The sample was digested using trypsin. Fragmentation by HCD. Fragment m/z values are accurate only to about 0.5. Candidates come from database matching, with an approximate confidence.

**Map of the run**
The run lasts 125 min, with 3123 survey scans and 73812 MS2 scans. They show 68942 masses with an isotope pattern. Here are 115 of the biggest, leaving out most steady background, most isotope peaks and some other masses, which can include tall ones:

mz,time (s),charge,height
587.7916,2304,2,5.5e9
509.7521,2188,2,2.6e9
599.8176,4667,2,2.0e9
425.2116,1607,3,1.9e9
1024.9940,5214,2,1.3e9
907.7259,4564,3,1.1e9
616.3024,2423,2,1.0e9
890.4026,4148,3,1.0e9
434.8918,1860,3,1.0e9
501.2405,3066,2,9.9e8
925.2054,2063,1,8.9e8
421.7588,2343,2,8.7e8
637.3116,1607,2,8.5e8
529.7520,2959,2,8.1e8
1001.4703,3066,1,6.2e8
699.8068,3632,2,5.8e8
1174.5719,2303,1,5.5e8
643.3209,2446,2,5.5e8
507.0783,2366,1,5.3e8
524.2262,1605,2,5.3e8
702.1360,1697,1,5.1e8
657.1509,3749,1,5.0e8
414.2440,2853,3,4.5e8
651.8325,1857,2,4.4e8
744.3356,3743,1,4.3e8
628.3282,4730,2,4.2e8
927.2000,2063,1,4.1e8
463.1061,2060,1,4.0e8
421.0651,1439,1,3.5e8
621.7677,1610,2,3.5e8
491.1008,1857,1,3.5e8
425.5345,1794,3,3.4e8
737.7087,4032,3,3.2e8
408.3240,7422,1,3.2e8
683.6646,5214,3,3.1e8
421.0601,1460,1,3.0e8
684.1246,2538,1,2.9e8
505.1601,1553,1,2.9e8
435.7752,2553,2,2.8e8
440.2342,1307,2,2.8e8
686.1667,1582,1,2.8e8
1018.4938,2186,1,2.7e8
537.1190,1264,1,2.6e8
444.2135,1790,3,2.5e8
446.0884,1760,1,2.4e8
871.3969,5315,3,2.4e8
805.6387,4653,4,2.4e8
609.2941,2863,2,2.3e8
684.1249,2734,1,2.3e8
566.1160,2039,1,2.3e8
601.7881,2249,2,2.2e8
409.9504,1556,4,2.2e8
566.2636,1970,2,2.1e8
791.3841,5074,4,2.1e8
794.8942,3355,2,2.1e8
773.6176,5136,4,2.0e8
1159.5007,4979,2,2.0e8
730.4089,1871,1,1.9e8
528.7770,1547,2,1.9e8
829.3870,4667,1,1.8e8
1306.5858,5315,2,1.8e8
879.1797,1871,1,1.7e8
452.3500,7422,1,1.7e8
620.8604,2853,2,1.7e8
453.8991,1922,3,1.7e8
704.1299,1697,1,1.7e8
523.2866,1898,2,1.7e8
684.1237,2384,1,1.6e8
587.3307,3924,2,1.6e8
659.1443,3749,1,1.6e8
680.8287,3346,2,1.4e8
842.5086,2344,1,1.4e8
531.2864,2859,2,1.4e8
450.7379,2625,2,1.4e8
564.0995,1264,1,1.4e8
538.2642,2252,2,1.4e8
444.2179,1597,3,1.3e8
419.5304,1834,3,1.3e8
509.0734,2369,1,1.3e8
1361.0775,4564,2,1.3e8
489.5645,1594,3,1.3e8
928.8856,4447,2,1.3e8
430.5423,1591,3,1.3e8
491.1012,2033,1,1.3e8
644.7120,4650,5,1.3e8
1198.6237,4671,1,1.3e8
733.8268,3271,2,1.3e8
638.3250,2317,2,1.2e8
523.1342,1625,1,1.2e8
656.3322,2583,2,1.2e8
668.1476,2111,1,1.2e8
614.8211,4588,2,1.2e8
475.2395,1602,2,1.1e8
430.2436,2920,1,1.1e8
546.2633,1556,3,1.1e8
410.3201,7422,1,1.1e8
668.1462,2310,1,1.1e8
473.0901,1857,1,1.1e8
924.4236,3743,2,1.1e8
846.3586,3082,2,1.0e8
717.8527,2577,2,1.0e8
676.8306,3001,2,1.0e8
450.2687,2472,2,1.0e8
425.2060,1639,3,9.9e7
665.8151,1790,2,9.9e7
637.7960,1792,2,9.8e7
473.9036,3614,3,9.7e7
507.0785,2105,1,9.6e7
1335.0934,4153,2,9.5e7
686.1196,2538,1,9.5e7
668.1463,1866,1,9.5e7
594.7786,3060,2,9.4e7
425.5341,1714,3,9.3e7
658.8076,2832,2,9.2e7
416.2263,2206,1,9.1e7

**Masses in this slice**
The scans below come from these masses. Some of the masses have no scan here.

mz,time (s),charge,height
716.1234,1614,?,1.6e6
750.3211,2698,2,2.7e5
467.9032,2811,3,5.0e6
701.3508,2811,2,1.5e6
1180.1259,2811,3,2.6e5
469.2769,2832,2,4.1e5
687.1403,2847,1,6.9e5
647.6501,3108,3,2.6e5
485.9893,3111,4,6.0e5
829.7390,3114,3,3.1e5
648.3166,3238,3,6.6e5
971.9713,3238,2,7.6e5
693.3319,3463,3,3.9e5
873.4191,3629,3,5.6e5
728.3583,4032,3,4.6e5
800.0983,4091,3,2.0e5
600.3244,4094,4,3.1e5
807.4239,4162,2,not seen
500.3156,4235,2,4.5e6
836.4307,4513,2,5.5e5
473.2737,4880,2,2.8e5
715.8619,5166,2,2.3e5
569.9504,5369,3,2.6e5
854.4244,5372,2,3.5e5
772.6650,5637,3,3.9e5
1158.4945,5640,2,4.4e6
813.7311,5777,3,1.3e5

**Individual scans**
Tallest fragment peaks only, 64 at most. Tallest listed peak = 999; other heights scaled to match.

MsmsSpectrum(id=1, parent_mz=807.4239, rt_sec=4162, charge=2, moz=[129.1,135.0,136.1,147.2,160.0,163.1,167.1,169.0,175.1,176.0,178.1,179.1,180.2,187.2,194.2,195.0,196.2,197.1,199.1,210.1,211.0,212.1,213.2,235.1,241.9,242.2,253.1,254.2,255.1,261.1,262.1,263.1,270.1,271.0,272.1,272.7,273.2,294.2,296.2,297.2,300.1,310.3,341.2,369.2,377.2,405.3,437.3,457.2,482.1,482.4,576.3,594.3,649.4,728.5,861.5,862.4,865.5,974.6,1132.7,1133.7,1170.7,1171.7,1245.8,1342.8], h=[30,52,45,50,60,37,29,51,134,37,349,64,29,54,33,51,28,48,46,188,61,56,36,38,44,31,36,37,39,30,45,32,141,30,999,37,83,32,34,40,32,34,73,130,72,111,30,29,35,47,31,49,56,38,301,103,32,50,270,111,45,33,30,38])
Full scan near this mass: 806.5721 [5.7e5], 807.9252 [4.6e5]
Proposed sequence: [Carbamidomethyl]-DPVIPGIHPFPDPR
Conf.: low, 55%
Also possible: none close
Explained peaks:
175.1  y1
242.2  a2
254.2  y2-H2O
255.1  y2-NH3
270.1  b2
272.1  y2
341.2  a3
369.2  b3
728.5  y6
865.5  y7
1132.7  y10
1133.7  y10 13C
1245.8  y11
1342.8  b12

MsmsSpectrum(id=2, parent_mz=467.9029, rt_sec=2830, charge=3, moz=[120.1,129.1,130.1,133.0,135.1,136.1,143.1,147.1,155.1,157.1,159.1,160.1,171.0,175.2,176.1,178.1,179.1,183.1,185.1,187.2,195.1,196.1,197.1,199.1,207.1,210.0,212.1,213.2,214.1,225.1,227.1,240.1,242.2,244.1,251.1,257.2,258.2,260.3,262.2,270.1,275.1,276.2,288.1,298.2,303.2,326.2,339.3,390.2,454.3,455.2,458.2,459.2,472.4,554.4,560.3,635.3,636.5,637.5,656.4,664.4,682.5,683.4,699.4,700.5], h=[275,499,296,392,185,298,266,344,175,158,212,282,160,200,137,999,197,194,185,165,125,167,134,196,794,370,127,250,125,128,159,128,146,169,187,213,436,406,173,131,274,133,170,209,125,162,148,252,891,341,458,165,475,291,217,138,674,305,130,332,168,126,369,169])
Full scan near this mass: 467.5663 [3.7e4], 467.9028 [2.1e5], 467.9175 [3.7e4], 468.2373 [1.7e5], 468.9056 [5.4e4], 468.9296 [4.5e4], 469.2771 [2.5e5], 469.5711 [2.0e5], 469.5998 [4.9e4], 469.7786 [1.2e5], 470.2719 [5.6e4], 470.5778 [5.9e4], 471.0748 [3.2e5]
Proposed sequence: EWRPIC[Carbamidomethyl]GIDQK
Conf.: fairly high, 90%
Also possible: none close
Explained peaks:
129.1  y1-H2O
147.1  y1
159.1  immonium W
257.2  y2-H2O
275.1  y2
288.1  a2
390.2  y3
472.4  b3
560.3  y5
682.5  b5

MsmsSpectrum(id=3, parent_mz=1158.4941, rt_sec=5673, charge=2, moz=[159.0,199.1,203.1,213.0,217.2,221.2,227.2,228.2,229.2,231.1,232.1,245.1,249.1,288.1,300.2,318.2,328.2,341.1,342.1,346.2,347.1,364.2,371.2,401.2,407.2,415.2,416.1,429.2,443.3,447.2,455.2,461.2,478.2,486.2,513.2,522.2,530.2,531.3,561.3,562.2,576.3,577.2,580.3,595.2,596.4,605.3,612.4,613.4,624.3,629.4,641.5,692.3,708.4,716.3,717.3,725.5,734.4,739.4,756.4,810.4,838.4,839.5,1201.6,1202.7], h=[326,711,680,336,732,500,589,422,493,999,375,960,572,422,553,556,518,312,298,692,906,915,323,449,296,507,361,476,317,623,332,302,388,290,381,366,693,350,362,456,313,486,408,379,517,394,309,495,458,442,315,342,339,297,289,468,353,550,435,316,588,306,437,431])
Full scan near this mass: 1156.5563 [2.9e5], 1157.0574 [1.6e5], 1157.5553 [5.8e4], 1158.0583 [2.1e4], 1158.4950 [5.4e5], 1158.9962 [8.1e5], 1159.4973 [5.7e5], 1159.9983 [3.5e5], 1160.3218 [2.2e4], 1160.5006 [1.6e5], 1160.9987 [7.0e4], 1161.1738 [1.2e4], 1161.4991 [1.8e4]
Proposed sequence: LLNNWDVC[Carbamidomethyl]ADMVGTFTDTED
Conf.: fairly high, 90%
Also possible: none close
Explained peaks:
159.0  immonium W
199.1  a2
227.2  b2
341.1  b3
364.2  y3
455.2  b4
580.3  y5
641.5  b5
756.4  b6
838.4  b7-NH3
839.5  b7-NH3 13C
1201.6  b10

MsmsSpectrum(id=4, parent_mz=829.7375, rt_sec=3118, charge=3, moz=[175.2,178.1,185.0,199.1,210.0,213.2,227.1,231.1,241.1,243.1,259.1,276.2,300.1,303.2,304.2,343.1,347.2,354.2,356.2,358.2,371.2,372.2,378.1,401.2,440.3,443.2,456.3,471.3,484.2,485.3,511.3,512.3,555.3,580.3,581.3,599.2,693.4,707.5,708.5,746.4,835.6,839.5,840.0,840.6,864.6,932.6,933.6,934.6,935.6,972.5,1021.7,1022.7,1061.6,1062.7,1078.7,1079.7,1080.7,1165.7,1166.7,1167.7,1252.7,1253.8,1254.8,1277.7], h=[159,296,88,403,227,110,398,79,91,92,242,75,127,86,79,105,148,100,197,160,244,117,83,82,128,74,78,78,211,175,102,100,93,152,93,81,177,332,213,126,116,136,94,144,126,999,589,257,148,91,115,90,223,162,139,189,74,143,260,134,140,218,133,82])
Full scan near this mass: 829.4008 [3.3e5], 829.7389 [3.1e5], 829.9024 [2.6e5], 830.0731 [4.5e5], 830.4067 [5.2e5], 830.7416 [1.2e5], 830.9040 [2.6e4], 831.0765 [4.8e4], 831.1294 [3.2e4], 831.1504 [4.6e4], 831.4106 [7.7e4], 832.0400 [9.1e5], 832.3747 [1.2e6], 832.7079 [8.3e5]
Proposed sequence: LLEEVPEPSDTSEEPGAPVAHGAR
Conf.: high, 99%
Also possible: none close
Explained peaks:
175.2  y1
199.1  a2
227.1  b2
303.2  y3
354.2  y7++
356.2  b3
440.3  y4
511.3  y5
707.5  y7
835.6  y9
839.5  y17++
932.6  y10
933.6  y10 13C
1061.6  y11
1062.7  y11 13C
1277.7  y13

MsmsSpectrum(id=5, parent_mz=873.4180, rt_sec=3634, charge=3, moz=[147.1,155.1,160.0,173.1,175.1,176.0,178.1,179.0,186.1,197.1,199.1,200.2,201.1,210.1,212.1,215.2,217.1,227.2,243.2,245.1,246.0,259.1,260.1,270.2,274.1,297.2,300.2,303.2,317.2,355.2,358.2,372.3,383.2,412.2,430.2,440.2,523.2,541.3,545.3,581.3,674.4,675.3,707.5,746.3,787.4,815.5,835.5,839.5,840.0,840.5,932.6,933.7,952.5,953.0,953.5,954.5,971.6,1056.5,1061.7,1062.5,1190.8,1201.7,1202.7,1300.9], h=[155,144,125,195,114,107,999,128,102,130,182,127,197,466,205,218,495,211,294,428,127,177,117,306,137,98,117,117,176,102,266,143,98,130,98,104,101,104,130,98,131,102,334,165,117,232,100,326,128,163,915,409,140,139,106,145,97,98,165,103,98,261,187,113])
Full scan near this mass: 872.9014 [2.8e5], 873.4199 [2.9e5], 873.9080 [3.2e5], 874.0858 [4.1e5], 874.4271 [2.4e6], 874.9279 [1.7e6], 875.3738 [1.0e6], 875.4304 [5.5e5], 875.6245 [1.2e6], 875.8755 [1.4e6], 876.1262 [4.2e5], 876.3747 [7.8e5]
Compared with scan 4, the neutral mass is about 131.04 Da heavier. Recurring here: that scan's y1, y3, y4, y7, y9, y10, y11 and y17++. Moved by the same mass: scan 4's b2 to 358.2 (b3 here).
Proposed sequence: MLLEEVPEPSDTSEEPGAPVAHGAR
Conf.: high, 99%
Also possible: none close
Explained peaks:
175.1  y1
217.1  a2
227.2  b2-H2O
245.1  b2
303.2  y3
358.2  b3
440.2  y4
707.5  y7
835.5  y9
839.5  y17++
932.6  y10
933.7  y10 13C
952.5  y19++
1061.7  y11
1062.5  y11 13C
1190.8  y12

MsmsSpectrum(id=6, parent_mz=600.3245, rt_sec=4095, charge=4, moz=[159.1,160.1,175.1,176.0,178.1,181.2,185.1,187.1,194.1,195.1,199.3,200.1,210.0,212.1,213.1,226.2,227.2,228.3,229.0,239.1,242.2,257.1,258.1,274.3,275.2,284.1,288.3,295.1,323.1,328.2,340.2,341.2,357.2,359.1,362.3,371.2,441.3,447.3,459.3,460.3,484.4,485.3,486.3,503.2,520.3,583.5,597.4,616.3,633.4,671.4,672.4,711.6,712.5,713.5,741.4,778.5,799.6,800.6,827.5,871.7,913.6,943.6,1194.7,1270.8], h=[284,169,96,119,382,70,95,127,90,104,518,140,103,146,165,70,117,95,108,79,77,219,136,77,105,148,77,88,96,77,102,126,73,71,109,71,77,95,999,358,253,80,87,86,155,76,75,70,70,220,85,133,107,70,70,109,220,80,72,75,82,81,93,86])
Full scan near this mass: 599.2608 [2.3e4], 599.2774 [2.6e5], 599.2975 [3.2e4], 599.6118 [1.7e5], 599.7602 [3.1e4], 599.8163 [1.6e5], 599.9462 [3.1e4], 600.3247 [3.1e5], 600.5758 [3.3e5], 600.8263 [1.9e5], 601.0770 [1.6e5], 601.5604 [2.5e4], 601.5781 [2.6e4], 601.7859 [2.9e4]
Proposed sequence: LLNNKYPDAVATWLKPDPSQK
Conf.: high, 99%
Also possible: none close
Explained peaks:
159.1  immonium W
199.3  a2
227.2  b2
257.1  y2-H2O
275.2  y2
341.2  b3
362.3  y3
441.3  y4-H2O
459.3  y4
460.3  y4 13C
583.5  b5
671.4  y6
672.4  y6 13C
778.5  y14++
799.6  y7
1270.8  y11

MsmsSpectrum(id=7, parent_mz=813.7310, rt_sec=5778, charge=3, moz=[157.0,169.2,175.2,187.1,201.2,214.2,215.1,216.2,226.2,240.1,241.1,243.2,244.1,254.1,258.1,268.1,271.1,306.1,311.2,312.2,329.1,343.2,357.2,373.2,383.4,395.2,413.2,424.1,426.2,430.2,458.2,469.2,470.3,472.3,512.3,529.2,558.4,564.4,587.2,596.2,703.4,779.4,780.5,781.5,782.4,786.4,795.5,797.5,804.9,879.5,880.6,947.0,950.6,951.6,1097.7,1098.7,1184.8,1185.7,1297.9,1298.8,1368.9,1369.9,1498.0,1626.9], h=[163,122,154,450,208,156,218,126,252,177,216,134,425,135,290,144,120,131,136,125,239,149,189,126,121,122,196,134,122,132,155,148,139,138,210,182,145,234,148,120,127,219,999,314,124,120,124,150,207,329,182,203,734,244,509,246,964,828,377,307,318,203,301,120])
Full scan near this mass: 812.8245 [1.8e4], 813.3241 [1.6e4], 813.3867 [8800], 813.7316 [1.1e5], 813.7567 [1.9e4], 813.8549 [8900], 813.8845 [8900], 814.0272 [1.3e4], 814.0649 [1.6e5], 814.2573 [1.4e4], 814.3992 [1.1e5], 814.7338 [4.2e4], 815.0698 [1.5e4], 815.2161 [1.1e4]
Proposed sequence: ADVNEEGVQEALSFAVSEFNKR
Conf.: high, 99%
Also possible: none close
Explained peaks:
169.2  b2-H2O
175.2  y1
187.1  b2
258.1  a3
268.1  b3-H2O
512.3  b5-NH3
529.2  b5
564.4  y4
780.5  y6
781.5  y6 13C
786.4  a8
879.5  y7
880.6  y7 13C
947.0  y17-H2O++
950.6  y8
951.6  y8 13C
1097.7  y9
1098.7  y9 13C
1184.8  y10 or y21++
1297.9  y11
1298.8  y11 13C
1368.9  y12
1369.9  y12 13C
1498.0  y13

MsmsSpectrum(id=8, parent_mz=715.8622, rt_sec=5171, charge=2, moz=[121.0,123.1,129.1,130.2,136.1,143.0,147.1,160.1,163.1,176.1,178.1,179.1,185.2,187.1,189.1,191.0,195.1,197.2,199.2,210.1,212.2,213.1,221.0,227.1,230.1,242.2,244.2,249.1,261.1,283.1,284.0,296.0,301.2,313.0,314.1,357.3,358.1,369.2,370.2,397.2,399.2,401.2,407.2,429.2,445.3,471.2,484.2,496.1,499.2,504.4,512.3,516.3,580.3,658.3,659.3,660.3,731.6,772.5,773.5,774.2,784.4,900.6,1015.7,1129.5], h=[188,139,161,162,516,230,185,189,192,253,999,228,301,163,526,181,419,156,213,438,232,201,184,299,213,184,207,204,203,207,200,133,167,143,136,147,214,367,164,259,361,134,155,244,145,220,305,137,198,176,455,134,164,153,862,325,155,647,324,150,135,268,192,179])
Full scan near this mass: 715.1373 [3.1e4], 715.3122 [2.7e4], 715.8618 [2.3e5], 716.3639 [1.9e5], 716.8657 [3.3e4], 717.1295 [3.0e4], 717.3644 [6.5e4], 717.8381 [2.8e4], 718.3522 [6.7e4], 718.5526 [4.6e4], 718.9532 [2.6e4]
Proposed sequence: DPEGLFLQDNIVA
Conf.: high, 99%
Also possible: none close
Explained peaks:
185.2  a2
189.1  y2
195.1  b2-H2O
399.2  b4
512.3  b5
659.3  y6
660.3  y6 13C
772.5  y7
773.5  y7 13C
900.6  b8
1129.5  b10

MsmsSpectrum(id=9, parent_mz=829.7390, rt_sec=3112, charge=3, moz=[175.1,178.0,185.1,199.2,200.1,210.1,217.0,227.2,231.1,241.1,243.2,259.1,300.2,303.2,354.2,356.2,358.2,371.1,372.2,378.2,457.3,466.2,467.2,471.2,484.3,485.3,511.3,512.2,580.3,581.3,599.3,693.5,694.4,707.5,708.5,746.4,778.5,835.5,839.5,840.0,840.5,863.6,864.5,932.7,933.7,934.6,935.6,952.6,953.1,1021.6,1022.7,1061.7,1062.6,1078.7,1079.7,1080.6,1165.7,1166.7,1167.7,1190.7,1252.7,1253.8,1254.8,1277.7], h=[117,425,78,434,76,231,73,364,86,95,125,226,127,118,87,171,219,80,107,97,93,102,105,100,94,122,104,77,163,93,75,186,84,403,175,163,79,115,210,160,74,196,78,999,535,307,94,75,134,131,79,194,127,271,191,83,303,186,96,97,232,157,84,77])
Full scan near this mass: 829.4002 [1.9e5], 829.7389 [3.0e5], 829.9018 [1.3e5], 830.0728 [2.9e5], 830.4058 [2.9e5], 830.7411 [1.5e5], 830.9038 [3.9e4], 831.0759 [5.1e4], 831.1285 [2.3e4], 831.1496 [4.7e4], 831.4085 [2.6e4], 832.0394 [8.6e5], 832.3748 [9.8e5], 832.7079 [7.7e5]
Same precursor as scan 4 and at about the same time. The peaks in common include scan 4's y3, y5, y7, y9, y10, y11, y13 and y17++.
Proposed sequence: LLEEVPEPSDTSEEPGAPVAHGAR
Conf.: high, 99%
Also possible: none close
Explained peaks:
175.1  y1
199.2  a2
227.2  b2
303.2  y3
356.2  b3
457.3  a4
485.3  b4
511.3  y5
707.5  y7
708.5  y7 13C
835.5  y9
839.5  y17++
932.7  y10
933.7  y10 13C
952.6  y19++
1061.7  y11
1062.6  y11 13C
1190.7  y12
1277.7  y13

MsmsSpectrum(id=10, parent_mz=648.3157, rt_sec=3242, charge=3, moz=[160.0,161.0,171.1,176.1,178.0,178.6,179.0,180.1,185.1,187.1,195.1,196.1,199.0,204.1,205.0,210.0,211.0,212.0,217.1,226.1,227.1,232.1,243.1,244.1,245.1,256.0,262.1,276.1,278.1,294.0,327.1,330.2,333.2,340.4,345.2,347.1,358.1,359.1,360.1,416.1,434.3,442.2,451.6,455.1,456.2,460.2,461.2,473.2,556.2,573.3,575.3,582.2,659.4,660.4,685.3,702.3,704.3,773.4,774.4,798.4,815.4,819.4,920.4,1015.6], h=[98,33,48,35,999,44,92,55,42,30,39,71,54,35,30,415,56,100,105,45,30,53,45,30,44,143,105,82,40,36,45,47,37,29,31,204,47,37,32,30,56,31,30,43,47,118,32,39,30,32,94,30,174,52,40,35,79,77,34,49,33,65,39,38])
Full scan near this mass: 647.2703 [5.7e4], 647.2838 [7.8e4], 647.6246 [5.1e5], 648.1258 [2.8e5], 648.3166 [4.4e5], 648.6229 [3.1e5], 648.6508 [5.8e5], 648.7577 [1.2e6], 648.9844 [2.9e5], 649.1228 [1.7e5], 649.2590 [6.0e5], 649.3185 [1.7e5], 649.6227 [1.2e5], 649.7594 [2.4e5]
Proposed sequence: DTQNNELIEINPQTEGK
Conf.: high, 99%
Also possible: none close
Explained peaks:
204.1  y2
217.1  b2
327.1  b3-H2O
333.2  y3
345.2  b3
434.3  y4
442.2  b4-NH3
573.3  b5
659.4  y6
660.4  y6 13C
685.3  b6-NH3
702.3  b6
773.4  y7
774.4  y7 13C
798.4  b7-NH3
815.4  b7
1015.6  y9

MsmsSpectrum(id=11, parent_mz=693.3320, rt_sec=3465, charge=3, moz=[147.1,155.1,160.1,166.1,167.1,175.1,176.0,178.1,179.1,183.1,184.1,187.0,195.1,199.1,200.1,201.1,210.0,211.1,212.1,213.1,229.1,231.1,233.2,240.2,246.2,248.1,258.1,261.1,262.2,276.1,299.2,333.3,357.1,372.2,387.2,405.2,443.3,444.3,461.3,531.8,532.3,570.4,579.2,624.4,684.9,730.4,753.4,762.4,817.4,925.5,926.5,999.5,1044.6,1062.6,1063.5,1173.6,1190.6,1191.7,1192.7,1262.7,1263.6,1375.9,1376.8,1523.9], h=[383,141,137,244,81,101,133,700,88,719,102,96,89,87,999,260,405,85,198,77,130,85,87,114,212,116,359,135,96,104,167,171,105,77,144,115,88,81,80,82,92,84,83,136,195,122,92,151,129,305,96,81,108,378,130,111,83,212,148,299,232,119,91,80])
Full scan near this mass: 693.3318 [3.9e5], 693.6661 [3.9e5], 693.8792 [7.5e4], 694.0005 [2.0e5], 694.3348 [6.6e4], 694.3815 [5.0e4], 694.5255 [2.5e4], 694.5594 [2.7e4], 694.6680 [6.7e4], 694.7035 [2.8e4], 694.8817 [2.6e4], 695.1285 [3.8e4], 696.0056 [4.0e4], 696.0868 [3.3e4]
Proposed sequence: AQVEQFLAEHGDEYQSVK
Conf.: high, 99%
Also possible: none close
Explained peaks:
147.1  y1
183.1  b2-NH3
200.1  b2
246.2  y2
299.2  b3
333.3  y3
443.3  y4-H2O
461.3  y4
531.8  y9++
624.4  y5
753.4  y6
925.5  y8
926.5  y8 13C
1062.6  y9
1063.5  y9 13C
1191.7  y10
1192.7  y10 13C
1262.7  y11
1263.6  y11 13C

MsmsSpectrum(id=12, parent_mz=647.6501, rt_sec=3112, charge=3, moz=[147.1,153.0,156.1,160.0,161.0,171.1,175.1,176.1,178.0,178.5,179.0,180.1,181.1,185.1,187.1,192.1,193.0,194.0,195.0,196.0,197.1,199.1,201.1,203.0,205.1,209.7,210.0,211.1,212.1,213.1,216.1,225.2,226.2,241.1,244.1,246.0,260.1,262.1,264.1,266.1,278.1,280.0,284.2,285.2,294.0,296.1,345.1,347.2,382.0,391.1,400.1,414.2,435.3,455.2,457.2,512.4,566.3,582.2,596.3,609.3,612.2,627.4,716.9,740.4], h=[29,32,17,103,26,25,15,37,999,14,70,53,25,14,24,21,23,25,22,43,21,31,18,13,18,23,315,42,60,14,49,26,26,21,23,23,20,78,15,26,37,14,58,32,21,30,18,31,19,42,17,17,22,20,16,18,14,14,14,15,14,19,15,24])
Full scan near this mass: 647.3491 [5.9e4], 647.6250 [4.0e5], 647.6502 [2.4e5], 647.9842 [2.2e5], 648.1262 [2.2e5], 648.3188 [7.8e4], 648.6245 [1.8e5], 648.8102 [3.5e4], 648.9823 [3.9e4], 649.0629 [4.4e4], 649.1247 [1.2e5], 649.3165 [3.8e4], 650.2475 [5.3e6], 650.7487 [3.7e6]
Proposed sequence: SQEFHSLEDKLDLDHK
Conf.: fairly high, 90%
Also possible: none close
Explained peaks:
147.1  y1
216.1  b2
284.2  y2
740.4  y6

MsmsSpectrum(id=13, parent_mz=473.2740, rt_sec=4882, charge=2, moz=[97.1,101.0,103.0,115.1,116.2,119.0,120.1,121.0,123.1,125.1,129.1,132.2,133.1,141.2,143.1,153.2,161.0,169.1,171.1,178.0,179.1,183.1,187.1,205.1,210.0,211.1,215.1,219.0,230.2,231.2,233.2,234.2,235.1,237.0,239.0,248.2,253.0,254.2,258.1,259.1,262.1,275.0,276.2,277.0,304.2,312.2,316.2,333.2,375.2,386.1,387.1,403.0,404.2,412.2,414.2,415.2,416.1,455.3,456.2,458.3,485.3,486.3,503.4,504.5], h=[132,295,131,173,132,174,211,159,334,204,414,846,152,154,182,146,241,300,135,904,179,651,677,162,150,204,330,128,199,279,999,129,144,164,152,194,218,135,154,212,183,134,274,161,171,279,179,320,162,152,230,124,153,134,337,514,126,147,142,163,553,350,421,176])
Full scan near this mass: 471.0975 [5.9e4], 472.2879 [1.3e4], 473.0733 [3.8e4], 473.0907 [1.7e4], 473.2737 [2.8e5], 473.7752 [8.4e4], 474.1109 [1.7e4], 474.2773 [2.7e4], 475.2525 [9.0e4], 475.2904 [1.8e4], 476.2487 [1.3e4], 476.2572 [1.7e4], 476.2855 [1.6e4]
Proposed sequence: QFGVAPITI
Conf.: medium, 70%
Also possible: QFGVAPLTI (very low, 25%)
Leucine and isoleucine cannot be told apart here.
Explained peaks (top candidate):
120.1  immonium F
132.2  y1
233.2  y2
248.2  a2
259.1  b2-NH3
276.2  b2
316.2  b3-NH3
333.2  b3
414.2  b4-H2O
485.3  b5-H2O
503.4  b5
504.5  b5 13C

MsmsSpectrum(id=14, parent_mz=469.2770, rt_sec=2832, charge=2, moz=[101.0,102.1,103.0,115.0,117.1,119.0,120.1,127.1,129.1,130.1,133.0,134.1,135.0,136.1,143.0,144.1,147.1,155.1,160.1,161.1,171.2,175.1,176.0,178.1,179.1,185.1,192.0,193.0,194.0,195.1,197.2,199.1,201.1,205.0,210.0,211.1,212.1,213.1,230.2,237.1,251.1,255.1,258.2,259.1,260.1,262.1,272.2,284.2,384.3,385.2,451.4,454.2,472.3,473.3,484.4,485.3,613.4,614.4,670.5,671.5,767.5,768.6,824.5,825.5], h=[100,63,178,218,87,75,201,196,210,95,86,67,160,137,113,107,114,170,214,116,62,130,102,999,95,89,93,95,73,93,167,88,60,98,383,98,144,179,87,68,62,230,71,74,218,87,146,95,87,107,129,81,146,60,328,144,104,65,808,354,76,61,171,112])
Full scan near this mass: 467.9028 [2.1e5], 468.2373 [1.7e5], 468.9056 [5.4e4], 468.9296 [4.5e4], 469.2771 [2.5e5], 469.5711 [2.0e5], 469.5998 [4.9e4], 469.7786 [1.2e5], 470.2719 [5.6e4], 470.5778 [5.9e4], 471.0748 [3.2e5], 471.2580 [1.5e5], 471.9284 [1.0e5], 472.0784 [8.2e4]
Proposed sequence: LGPGEVLPR
Conf.: high, 99%
Also possible: none close
Explained peaks:
171.2  b2
175.1  y1
272.2  y2
384.3  y7++
385.2  y3
454.2  b5
484.4  y4
485.3  y4 13C
613.4  y5
670.5  y6
671.5  y6 13C
767.5  y7
824.5  y8
825.5  y8 13C

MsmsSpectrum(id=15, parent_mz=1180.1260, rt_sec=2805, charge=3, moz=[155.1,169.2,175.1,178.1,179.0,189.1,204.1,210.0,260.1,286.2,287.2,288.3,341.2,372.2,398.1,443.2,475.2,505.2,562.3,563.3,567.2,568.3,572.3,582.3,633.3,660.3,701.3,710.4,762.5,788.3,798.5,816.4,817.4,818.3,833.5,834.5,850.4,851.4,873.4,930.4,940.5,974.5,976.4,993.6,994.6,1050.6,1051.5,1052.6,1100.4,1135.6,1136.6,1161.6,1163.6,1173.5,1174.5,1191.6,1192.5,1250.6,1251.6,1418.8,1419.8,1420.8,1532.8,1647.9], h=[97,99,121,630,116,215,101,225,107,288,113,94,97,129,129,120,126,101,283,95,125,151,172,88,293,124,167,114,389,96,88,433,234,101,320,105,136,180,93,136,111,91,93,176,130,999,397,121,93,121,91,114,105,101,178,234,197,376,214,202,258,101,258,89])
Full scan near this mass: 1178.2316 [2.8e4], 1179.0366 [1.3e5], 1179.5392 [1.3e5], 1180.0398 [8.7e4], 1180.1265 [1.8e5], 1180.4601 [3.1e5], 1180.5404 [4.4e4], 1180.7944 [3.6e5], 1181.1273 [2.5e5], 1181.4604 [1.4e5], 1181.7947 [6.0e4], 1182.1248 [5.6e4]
Proposed sequence: C[Carbamidomethyl]PGC[Carbamidomethyl]GQGVSAGC[Carbamidomethyl]PGGC[Carbamidomethyl]AEEDGGPAAEGC[Carbamidomethyl]AEAGGC[Carbamidomethyl]LR
Conf.: high, 99%
Also possible: none close
Explained peaks:
175.1  y1
475.2  b4
562.3  y5
563.3  y5 13C
633.3  y6
660.3  b6
762.5  y7
816.4  b8
817.4  b8 13C
833.5  y8
834.5  y8 13C
974.5  b10
993.6  y9
994.6  y9 13C
1050.6  y10
1051.5  y10 13C
1161.6  y11-H2O
1173.5  b12-H2O
1191.6  b12
1192.5  b12 13C
1250.6  y12
1251.6  y12 13C
1418.8  y14
1532.8  y16
1647.9  y17

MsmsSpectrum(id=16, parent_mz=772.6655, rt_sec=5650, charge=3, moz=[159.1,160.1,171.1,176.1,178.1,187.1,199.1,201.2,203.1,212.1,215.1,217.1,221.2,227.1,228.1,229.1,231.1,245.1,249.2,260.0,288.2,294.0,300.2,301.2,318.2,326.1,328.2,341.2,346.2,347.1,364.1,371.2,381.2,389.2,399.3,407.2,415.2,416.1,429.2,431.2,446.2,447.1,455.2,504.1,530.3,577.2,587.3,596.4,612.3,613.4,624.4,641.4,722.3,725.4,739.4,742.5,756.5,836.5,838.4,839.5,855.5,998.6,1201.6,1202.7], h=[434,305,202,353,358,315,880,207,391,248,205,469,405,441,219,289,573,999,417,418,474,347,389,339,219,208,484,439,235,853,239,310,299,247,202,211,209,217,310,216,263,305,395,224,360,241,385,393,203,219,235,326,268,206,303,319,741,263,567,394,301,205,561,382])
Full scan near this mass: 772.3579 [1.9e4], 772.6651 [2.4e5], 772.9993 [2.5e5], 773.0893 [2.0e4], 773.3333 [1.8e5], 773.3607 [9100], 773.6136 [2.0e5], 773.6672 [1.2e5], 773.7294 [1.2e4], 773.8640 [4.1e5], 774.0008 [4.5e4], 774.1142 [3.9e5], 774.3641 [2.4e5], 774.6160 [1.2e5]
Same neutral mass as scan 3, in a different charge state and at about the same time. The peaks in common include that scan's b2, b3, b4, b5, b6, b10 and y3.
Proposed sequence: LLNNWDVC[Carbamidomethyl]ADMVGTFTDTED
Conf.: fairly high, 90%
Also possible: none close
Explained peaks:
159.1  immonium W
171.1  b3++
199.1  a2
227.1  b2
341.2  b3
346.2  y3-H2O
364.1  y3
455.2  b4
624.4  b5-NH3
641.4  b5
756.5  b6
855.5  b7
1201.6  b10
1202.7  b10 13C

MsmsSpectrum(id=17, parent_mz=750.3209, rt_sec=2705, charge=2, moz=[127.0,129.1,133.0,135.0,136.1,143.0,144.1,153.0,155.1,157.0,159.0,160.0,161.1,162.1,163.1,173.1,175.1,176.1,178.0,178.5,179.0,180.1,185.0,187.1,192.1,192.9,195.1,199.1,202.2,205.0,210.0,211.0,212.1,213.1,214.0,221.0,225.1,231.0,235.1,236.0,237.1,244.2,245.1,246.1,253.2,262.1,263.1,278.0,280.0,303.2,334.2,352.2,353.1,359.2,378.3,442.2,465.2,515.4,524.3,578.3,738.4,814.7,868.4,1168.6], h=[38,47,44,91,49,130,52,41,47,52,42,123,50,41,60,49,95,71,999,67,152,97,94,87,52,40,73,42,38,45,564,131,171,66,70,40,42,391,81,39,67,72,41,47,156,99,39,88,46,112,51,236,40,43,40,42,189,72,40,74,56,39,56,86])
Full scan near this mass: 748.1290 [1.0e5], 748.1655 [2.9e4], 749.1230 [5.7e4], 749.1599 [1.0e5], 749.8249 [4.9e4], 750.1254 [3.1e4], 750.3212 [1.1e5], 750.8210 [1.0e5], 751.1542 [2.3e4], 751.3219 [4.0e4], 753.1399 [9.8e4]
Proposed sequence: DHVLLC[Carbamidomethyl]EGEDTPD
Conf.: high, 99%
Also possible: none close
Explained peaks:
225.1  a2
231.0  y2
235.1  b2-H2O
253.2  b2
334.2  b3-H2O
352.2  b3
353.1  b3 13C
465.2  b4
578.3  b5
738.4  b6
1168.6  b10

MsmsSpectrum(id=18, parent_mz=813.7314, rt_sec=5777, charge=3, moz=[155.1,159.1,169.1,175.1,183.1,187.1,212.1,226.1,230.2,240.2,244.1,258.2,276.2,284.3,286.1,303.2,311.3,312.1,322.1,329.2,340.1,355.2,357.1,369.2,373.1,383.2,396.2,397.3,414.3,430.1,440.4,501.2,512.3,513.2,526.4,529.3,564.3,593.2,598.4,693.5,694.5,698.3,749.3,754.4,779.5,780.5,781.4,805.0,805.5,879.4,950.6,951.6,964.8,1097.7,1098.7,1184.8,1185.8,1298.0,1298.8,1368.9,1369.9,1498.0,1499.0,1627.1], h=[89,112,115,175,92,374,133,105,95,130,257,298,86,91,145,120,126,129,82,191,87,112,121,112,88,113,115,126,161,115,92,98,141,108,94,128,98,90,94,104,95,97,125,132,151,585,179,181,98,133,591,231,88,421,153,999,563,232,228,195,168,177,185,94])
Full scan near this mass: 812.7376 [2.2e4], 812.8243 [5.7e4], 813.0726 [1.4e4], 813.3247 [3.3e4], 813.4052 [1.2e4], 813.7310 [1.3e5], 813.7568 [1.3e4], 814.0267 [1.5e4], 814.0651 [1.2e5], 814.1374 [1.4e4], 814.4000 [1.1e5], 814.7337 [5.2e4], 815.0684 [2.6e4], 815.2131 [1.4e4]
The same precursor as scan 7 and at about the same time. Shared peaks include that scan's y4, y6, y7, y8, y9, y11, y12 and y13.
Proposed sequence: ADVNEEGVQEALSFAVSEFNKR
Conf.: high, 99%
Also possible: none close
Explained peaks:
159.1  a2
175.1  y1
187.1  b2
258.2  a3
286.1  b3
303.2  y2
383.2  b4-NH3
440.4  y7++
512.3  b5-NH3
529.3  b5
564.3  y4
593.2  y10++
693.5  y5
698.3  b7-NH3
749.3  y13++
780.5  y6
781.4  y6 13C
879.4  y7
950.6  y8
951.6  y8 13C
1097.7  y9
1098.7  y9 13C
1184.8  y10 or y21++
1298.0  y11
1298.8  y11 13C
1368.9  y12
1369.9  y12 13C
1498.0  y13
1499.0  y13 13C

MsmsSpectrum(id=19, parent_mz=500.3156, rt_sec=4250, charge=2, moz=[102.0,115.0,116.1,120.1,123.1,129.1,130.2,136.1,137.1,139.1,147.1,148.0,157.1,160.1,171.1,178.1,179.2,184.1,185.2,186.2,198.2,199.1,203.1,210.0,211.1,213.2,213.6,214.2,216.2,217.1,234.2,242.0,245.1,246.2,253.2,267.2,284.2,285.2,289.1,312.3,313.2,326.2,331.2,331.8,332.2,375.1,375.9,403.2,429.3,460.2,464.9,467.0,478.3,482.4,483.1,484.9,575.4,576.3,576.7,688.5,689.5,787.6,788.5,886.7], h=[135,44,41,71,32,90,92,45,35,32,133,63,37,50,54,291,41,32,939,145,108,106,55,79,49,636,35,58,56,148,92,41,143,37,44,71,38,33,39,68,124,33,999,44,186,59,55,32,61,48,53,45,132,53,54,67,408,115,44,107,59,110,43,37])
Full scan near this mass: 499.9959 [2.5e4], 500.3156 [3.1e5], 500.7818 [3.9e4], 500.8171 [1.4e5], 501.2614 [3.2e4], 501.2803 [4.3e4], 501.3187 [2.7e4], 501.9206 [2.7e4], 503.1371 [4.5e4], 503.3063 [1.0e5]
Proposed sequence: LVVLPFPSK
Conf.: high, 99%
Also possible: none close
Explained peaks:
120.1  immonium F
129.1  y1-H2O
147.1  y1
185.2  a2
213.2  b2
216.2  y2-H2O
217.1  y2-NH3
234.2  y2
284.2  a3
312.3  b3
313.2  y3-H2O
331.2  y3
460.2  y4-H2O
478.3  y4
575.4  y5
576.3  y5 13C
688.5  y6
689.5  y6 13C
787.6  y7
788.5  y7 13C
886.7  y8

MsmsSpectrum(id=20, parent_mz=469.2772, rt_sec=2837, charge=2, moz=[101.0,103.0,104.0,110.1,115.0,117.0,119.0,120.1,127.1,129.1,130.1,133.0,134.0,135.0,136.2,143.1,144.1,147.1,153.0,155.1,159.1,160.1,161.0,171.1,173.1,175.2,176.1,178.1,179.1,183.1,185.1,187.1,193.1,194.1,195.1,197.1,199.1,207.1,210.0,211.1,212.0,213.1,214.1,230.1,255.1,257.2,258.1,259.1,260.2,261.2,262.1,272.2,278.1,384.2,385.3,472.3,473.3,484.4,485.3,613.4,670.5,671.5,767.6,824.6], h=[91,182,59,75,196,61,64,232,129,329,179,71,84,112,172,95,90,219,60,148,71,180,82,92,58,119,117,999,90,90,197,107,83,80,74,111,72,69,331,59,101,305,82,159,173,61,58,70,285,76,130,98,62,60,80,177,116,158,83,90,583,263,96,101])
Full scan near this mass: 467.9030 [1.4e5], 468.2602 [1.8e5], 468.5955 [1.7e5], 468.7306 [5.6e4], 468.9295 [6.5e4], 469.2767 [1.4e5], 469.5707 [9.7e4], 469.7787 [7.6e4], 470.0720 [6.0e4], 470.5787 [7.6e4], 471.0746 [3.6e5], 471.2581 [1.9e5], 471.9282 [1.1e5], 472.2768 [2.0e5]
Same precursor as scan 14 and at about the same time. Recurring here: that scan's y2, y3, y4, y5, y6, y7, y7++ and y8.
Proposed sequence: LGPGEVLPR
Conf.: fairly high, 90%
Also possible: none close
Explained peaks:
143.1  a2
153.0  b2-H2O
171.1  b2
175.2  y1
255.1  y2-NH3
272.2  y2
384.2  y7++
385.3  y3
484.4  y4
613.4  y5
670.5  y6
671.5  y6 13C
767.6  y7
824.6  y8

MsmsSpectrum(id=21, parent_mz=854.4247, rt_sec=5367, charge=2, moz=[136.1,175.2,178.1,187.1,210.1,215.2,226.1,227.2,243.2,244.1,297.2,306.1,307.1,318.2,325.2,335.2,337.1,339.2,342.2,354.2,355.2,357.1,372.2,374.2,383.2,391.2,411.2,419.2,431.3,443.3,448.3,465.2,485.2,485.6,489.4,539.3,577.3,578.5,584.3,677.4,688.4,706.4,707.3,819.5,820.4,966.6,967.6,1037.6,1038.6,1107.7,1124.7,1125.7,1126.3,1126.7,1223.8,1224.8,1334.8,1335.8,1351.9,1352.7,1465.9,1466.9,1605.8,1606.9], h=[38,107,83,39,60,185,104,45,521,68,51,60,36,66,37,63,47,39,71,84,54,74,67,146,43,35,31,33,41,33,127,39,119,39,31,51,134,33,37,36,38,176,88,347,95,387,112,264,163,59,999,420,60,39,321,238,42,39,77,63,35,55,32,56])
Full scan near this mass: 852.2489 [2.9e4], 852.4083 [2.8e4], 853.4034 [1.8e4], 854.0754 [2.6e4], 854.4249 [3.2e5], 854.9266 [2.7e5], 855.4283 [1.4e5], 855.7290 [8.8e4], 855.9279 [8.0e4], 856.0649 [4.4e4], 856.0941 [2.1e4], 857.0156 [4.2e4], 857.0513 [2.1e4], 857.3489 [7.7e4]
Proposed sequence: LENQVSAFLEEIC[Carbamidomethyl]R
Conf.: high, 99%
Also possible: none close
Explained peaks:
175.2  y1
215.2  a2
243.2  b2
318.2  y2-NH3
335.2  y2
339.2  b3-H2O
357.1  b3
431.3  y3-NH3
448.3  y3
485.2  b4
577.3  y4
578.5  y4 13C
584.3  b5
688.4  y5-H2O
706.4  y5
707.3  y5 13C
819.5  y6
820.4  y6 13C
966.6  y7
967.6  y7 13C
1037.6  y8
1038.6  y8 13C
1124.7  y9
1125.7  y9 13C
1223.8  y10
1224.8  y10 13C
1334.8  y11-NH3
1335.8  y11-NH3 13C
1351.9  y11
1352.7  y11 13C
1465.9  y12

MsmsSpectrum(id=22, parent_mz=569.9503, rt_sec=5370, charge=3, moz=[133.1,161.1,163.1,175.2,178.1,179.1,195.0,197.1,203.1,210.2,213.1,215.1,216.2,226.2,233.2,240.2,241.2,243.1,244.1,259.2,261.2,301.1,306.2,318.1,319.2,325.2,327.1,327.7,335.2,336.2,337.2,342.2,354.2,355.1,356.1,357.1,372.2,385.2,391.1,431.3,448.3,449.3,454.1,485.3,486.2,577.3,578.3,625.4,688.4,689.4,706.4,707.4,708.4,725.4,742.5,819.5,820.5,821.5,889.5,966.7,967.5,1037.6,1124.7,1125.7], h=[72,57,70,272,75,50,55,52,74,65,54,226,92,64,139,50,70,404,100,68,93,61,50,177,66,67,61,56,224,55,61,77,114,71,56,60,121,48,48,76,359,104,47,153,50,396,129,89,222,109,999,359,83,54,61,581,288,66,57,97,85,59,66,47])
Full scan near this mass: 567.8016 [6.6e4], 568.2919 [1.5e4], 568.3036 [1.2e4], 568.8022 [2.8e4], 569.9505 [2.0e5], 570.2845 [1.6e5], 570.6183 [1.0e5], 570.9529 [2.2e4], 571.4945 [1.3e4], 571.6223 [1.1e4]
The same neutral mass as scan 21, in a different charge state and at about the same time. The peaks in common include that scan's y2, y3, y4, y5, y6, y7, y8 and y9.
Proposed sequence: LENQVSAFLEEIC[Carbamidomethyl]R
Conf.: high, 99%
Also possible: none close
Explained peaks:
175.2  y1
215.1  a2
243.1  b2
318.1  y2-NH3
335.2  y2
357.1  b3
372.2  b7++
431.3  y3-NH3
448.3  y3
449.3  y3 13C
485.3  b4
486.2  b4 13C
577.3  y4
578.3  y4 13C
688.4  y5-H2O
706.4  y5
707.4  y5 13C
742.5  b7
819.5  y6
820.5  y6 13C
889.5  b8
966.7  y7
1037.6  y8
1124.7  y9
1125.7  y9 13C

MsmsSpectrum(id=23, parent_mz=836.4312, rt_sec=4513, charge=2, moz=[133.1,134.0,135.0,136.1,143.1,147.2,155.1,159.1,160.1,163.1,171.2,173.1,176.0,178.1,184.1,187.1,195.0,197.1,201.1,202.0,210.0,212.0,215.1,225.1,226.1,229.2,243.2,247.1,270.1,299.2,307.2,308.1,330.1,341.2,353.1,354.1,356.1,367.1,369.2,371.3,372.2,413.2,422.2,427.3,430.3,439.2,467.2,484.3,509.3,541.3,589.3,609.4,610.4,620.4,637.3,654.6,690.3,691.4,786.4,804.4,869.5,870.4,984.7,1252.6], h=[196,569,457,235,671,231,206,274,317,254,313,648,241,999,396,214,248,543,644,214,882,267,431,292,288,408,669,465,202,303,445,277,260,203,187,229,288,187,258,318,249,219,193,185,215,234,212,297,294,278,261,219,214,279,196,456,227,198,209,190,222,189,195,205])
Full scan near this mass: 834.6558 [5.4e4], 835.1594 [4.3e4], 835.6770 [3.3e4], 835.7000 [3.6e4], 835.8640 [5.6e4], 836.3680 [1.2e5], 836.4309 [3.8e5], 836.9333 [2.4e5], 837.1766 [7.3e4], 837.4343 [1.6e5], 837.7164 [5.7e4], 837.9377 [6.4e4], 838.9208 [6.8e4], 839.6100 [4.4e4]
Proposed sequence: GLQNQIANSGLTVELD
Conf.: medium, 65%
Also possible: none close
Explained peaks:
134.0  y1
143.1  a2
171.2  b2
247.1  y2
299.2  b3
413.2  b4
541.3  b5
637.3  b6-NH3
654.6  b6

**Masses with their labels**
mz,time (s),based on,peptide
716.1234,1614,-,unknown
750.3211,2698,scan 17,DHVLLC[Carbamidomethyl]EGEDTPD
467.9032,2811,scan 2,EWRPIC[Carbamidomethyl]GIDQK
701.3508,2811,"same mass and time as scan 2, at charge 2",EWRPIC[Carbamidomethyl]GIDQK
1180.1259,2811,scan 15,C[Carbamidomethyl]PGC[Carbamidomethyl]GQGVSAGC[Carbamidomethyl]PGGC[Carbamidomethyl]AEEDGGPAAEGC[Carbamidomethyl]AEAGGC[Carbamidomethyl]LR
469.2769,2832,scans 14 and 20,LGPGEVLPR
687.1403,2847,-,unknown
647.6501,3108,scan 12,SQEFHSLEDKLDLDHK
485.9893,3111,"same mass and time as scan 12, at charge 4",SQEFHSLEDKLDLDHK
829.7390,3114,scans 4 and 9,LLEEVPEPSDTSEEPGAPVAHGAR
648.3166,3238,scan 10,DTQNNELIEINPQTEGK
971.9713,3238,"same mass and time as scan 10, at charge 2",DTQNNELIEINPQTEGK
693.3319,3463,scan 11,AQVEQFLAEHGDEYQSVK
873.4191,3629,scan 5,MLLEEVPEPSDTSEEPGAPVAHGAR
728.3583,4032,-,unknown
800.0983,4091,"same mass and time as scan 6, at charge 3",LLNNKYPDAVATWLKPDPSQK
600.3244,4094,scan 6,LLNNKYPDAVATWLKPDPSQK
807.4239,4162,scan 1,[Carbamidomethyl]-DPVIPGIHPFPDPR (uncertain)
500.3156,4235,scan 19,LVVLPFPSK
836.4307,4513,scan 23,GLQNQIANSGLTVELD (uncertain)
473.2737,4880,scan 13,QFGVAPITI (I or L uncertain)
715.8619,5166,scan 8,DPEGLFLQDNIVA
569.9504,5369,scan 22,LENQVSAFLEEIC[Carbamidomethyl]R
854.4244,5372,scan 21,LENQVSAFLEEIC[Carbamidomethyl]R
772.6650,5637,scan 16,LLNNWDVC[Carbamidomethyl]ADMVGTFTDTED
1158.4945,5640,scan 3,LLNNWDVC[Carbamidomethyl]ADMVGTFTDTED
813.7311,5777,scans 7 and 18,ADVNEEGVQEALSFAVSEFNKR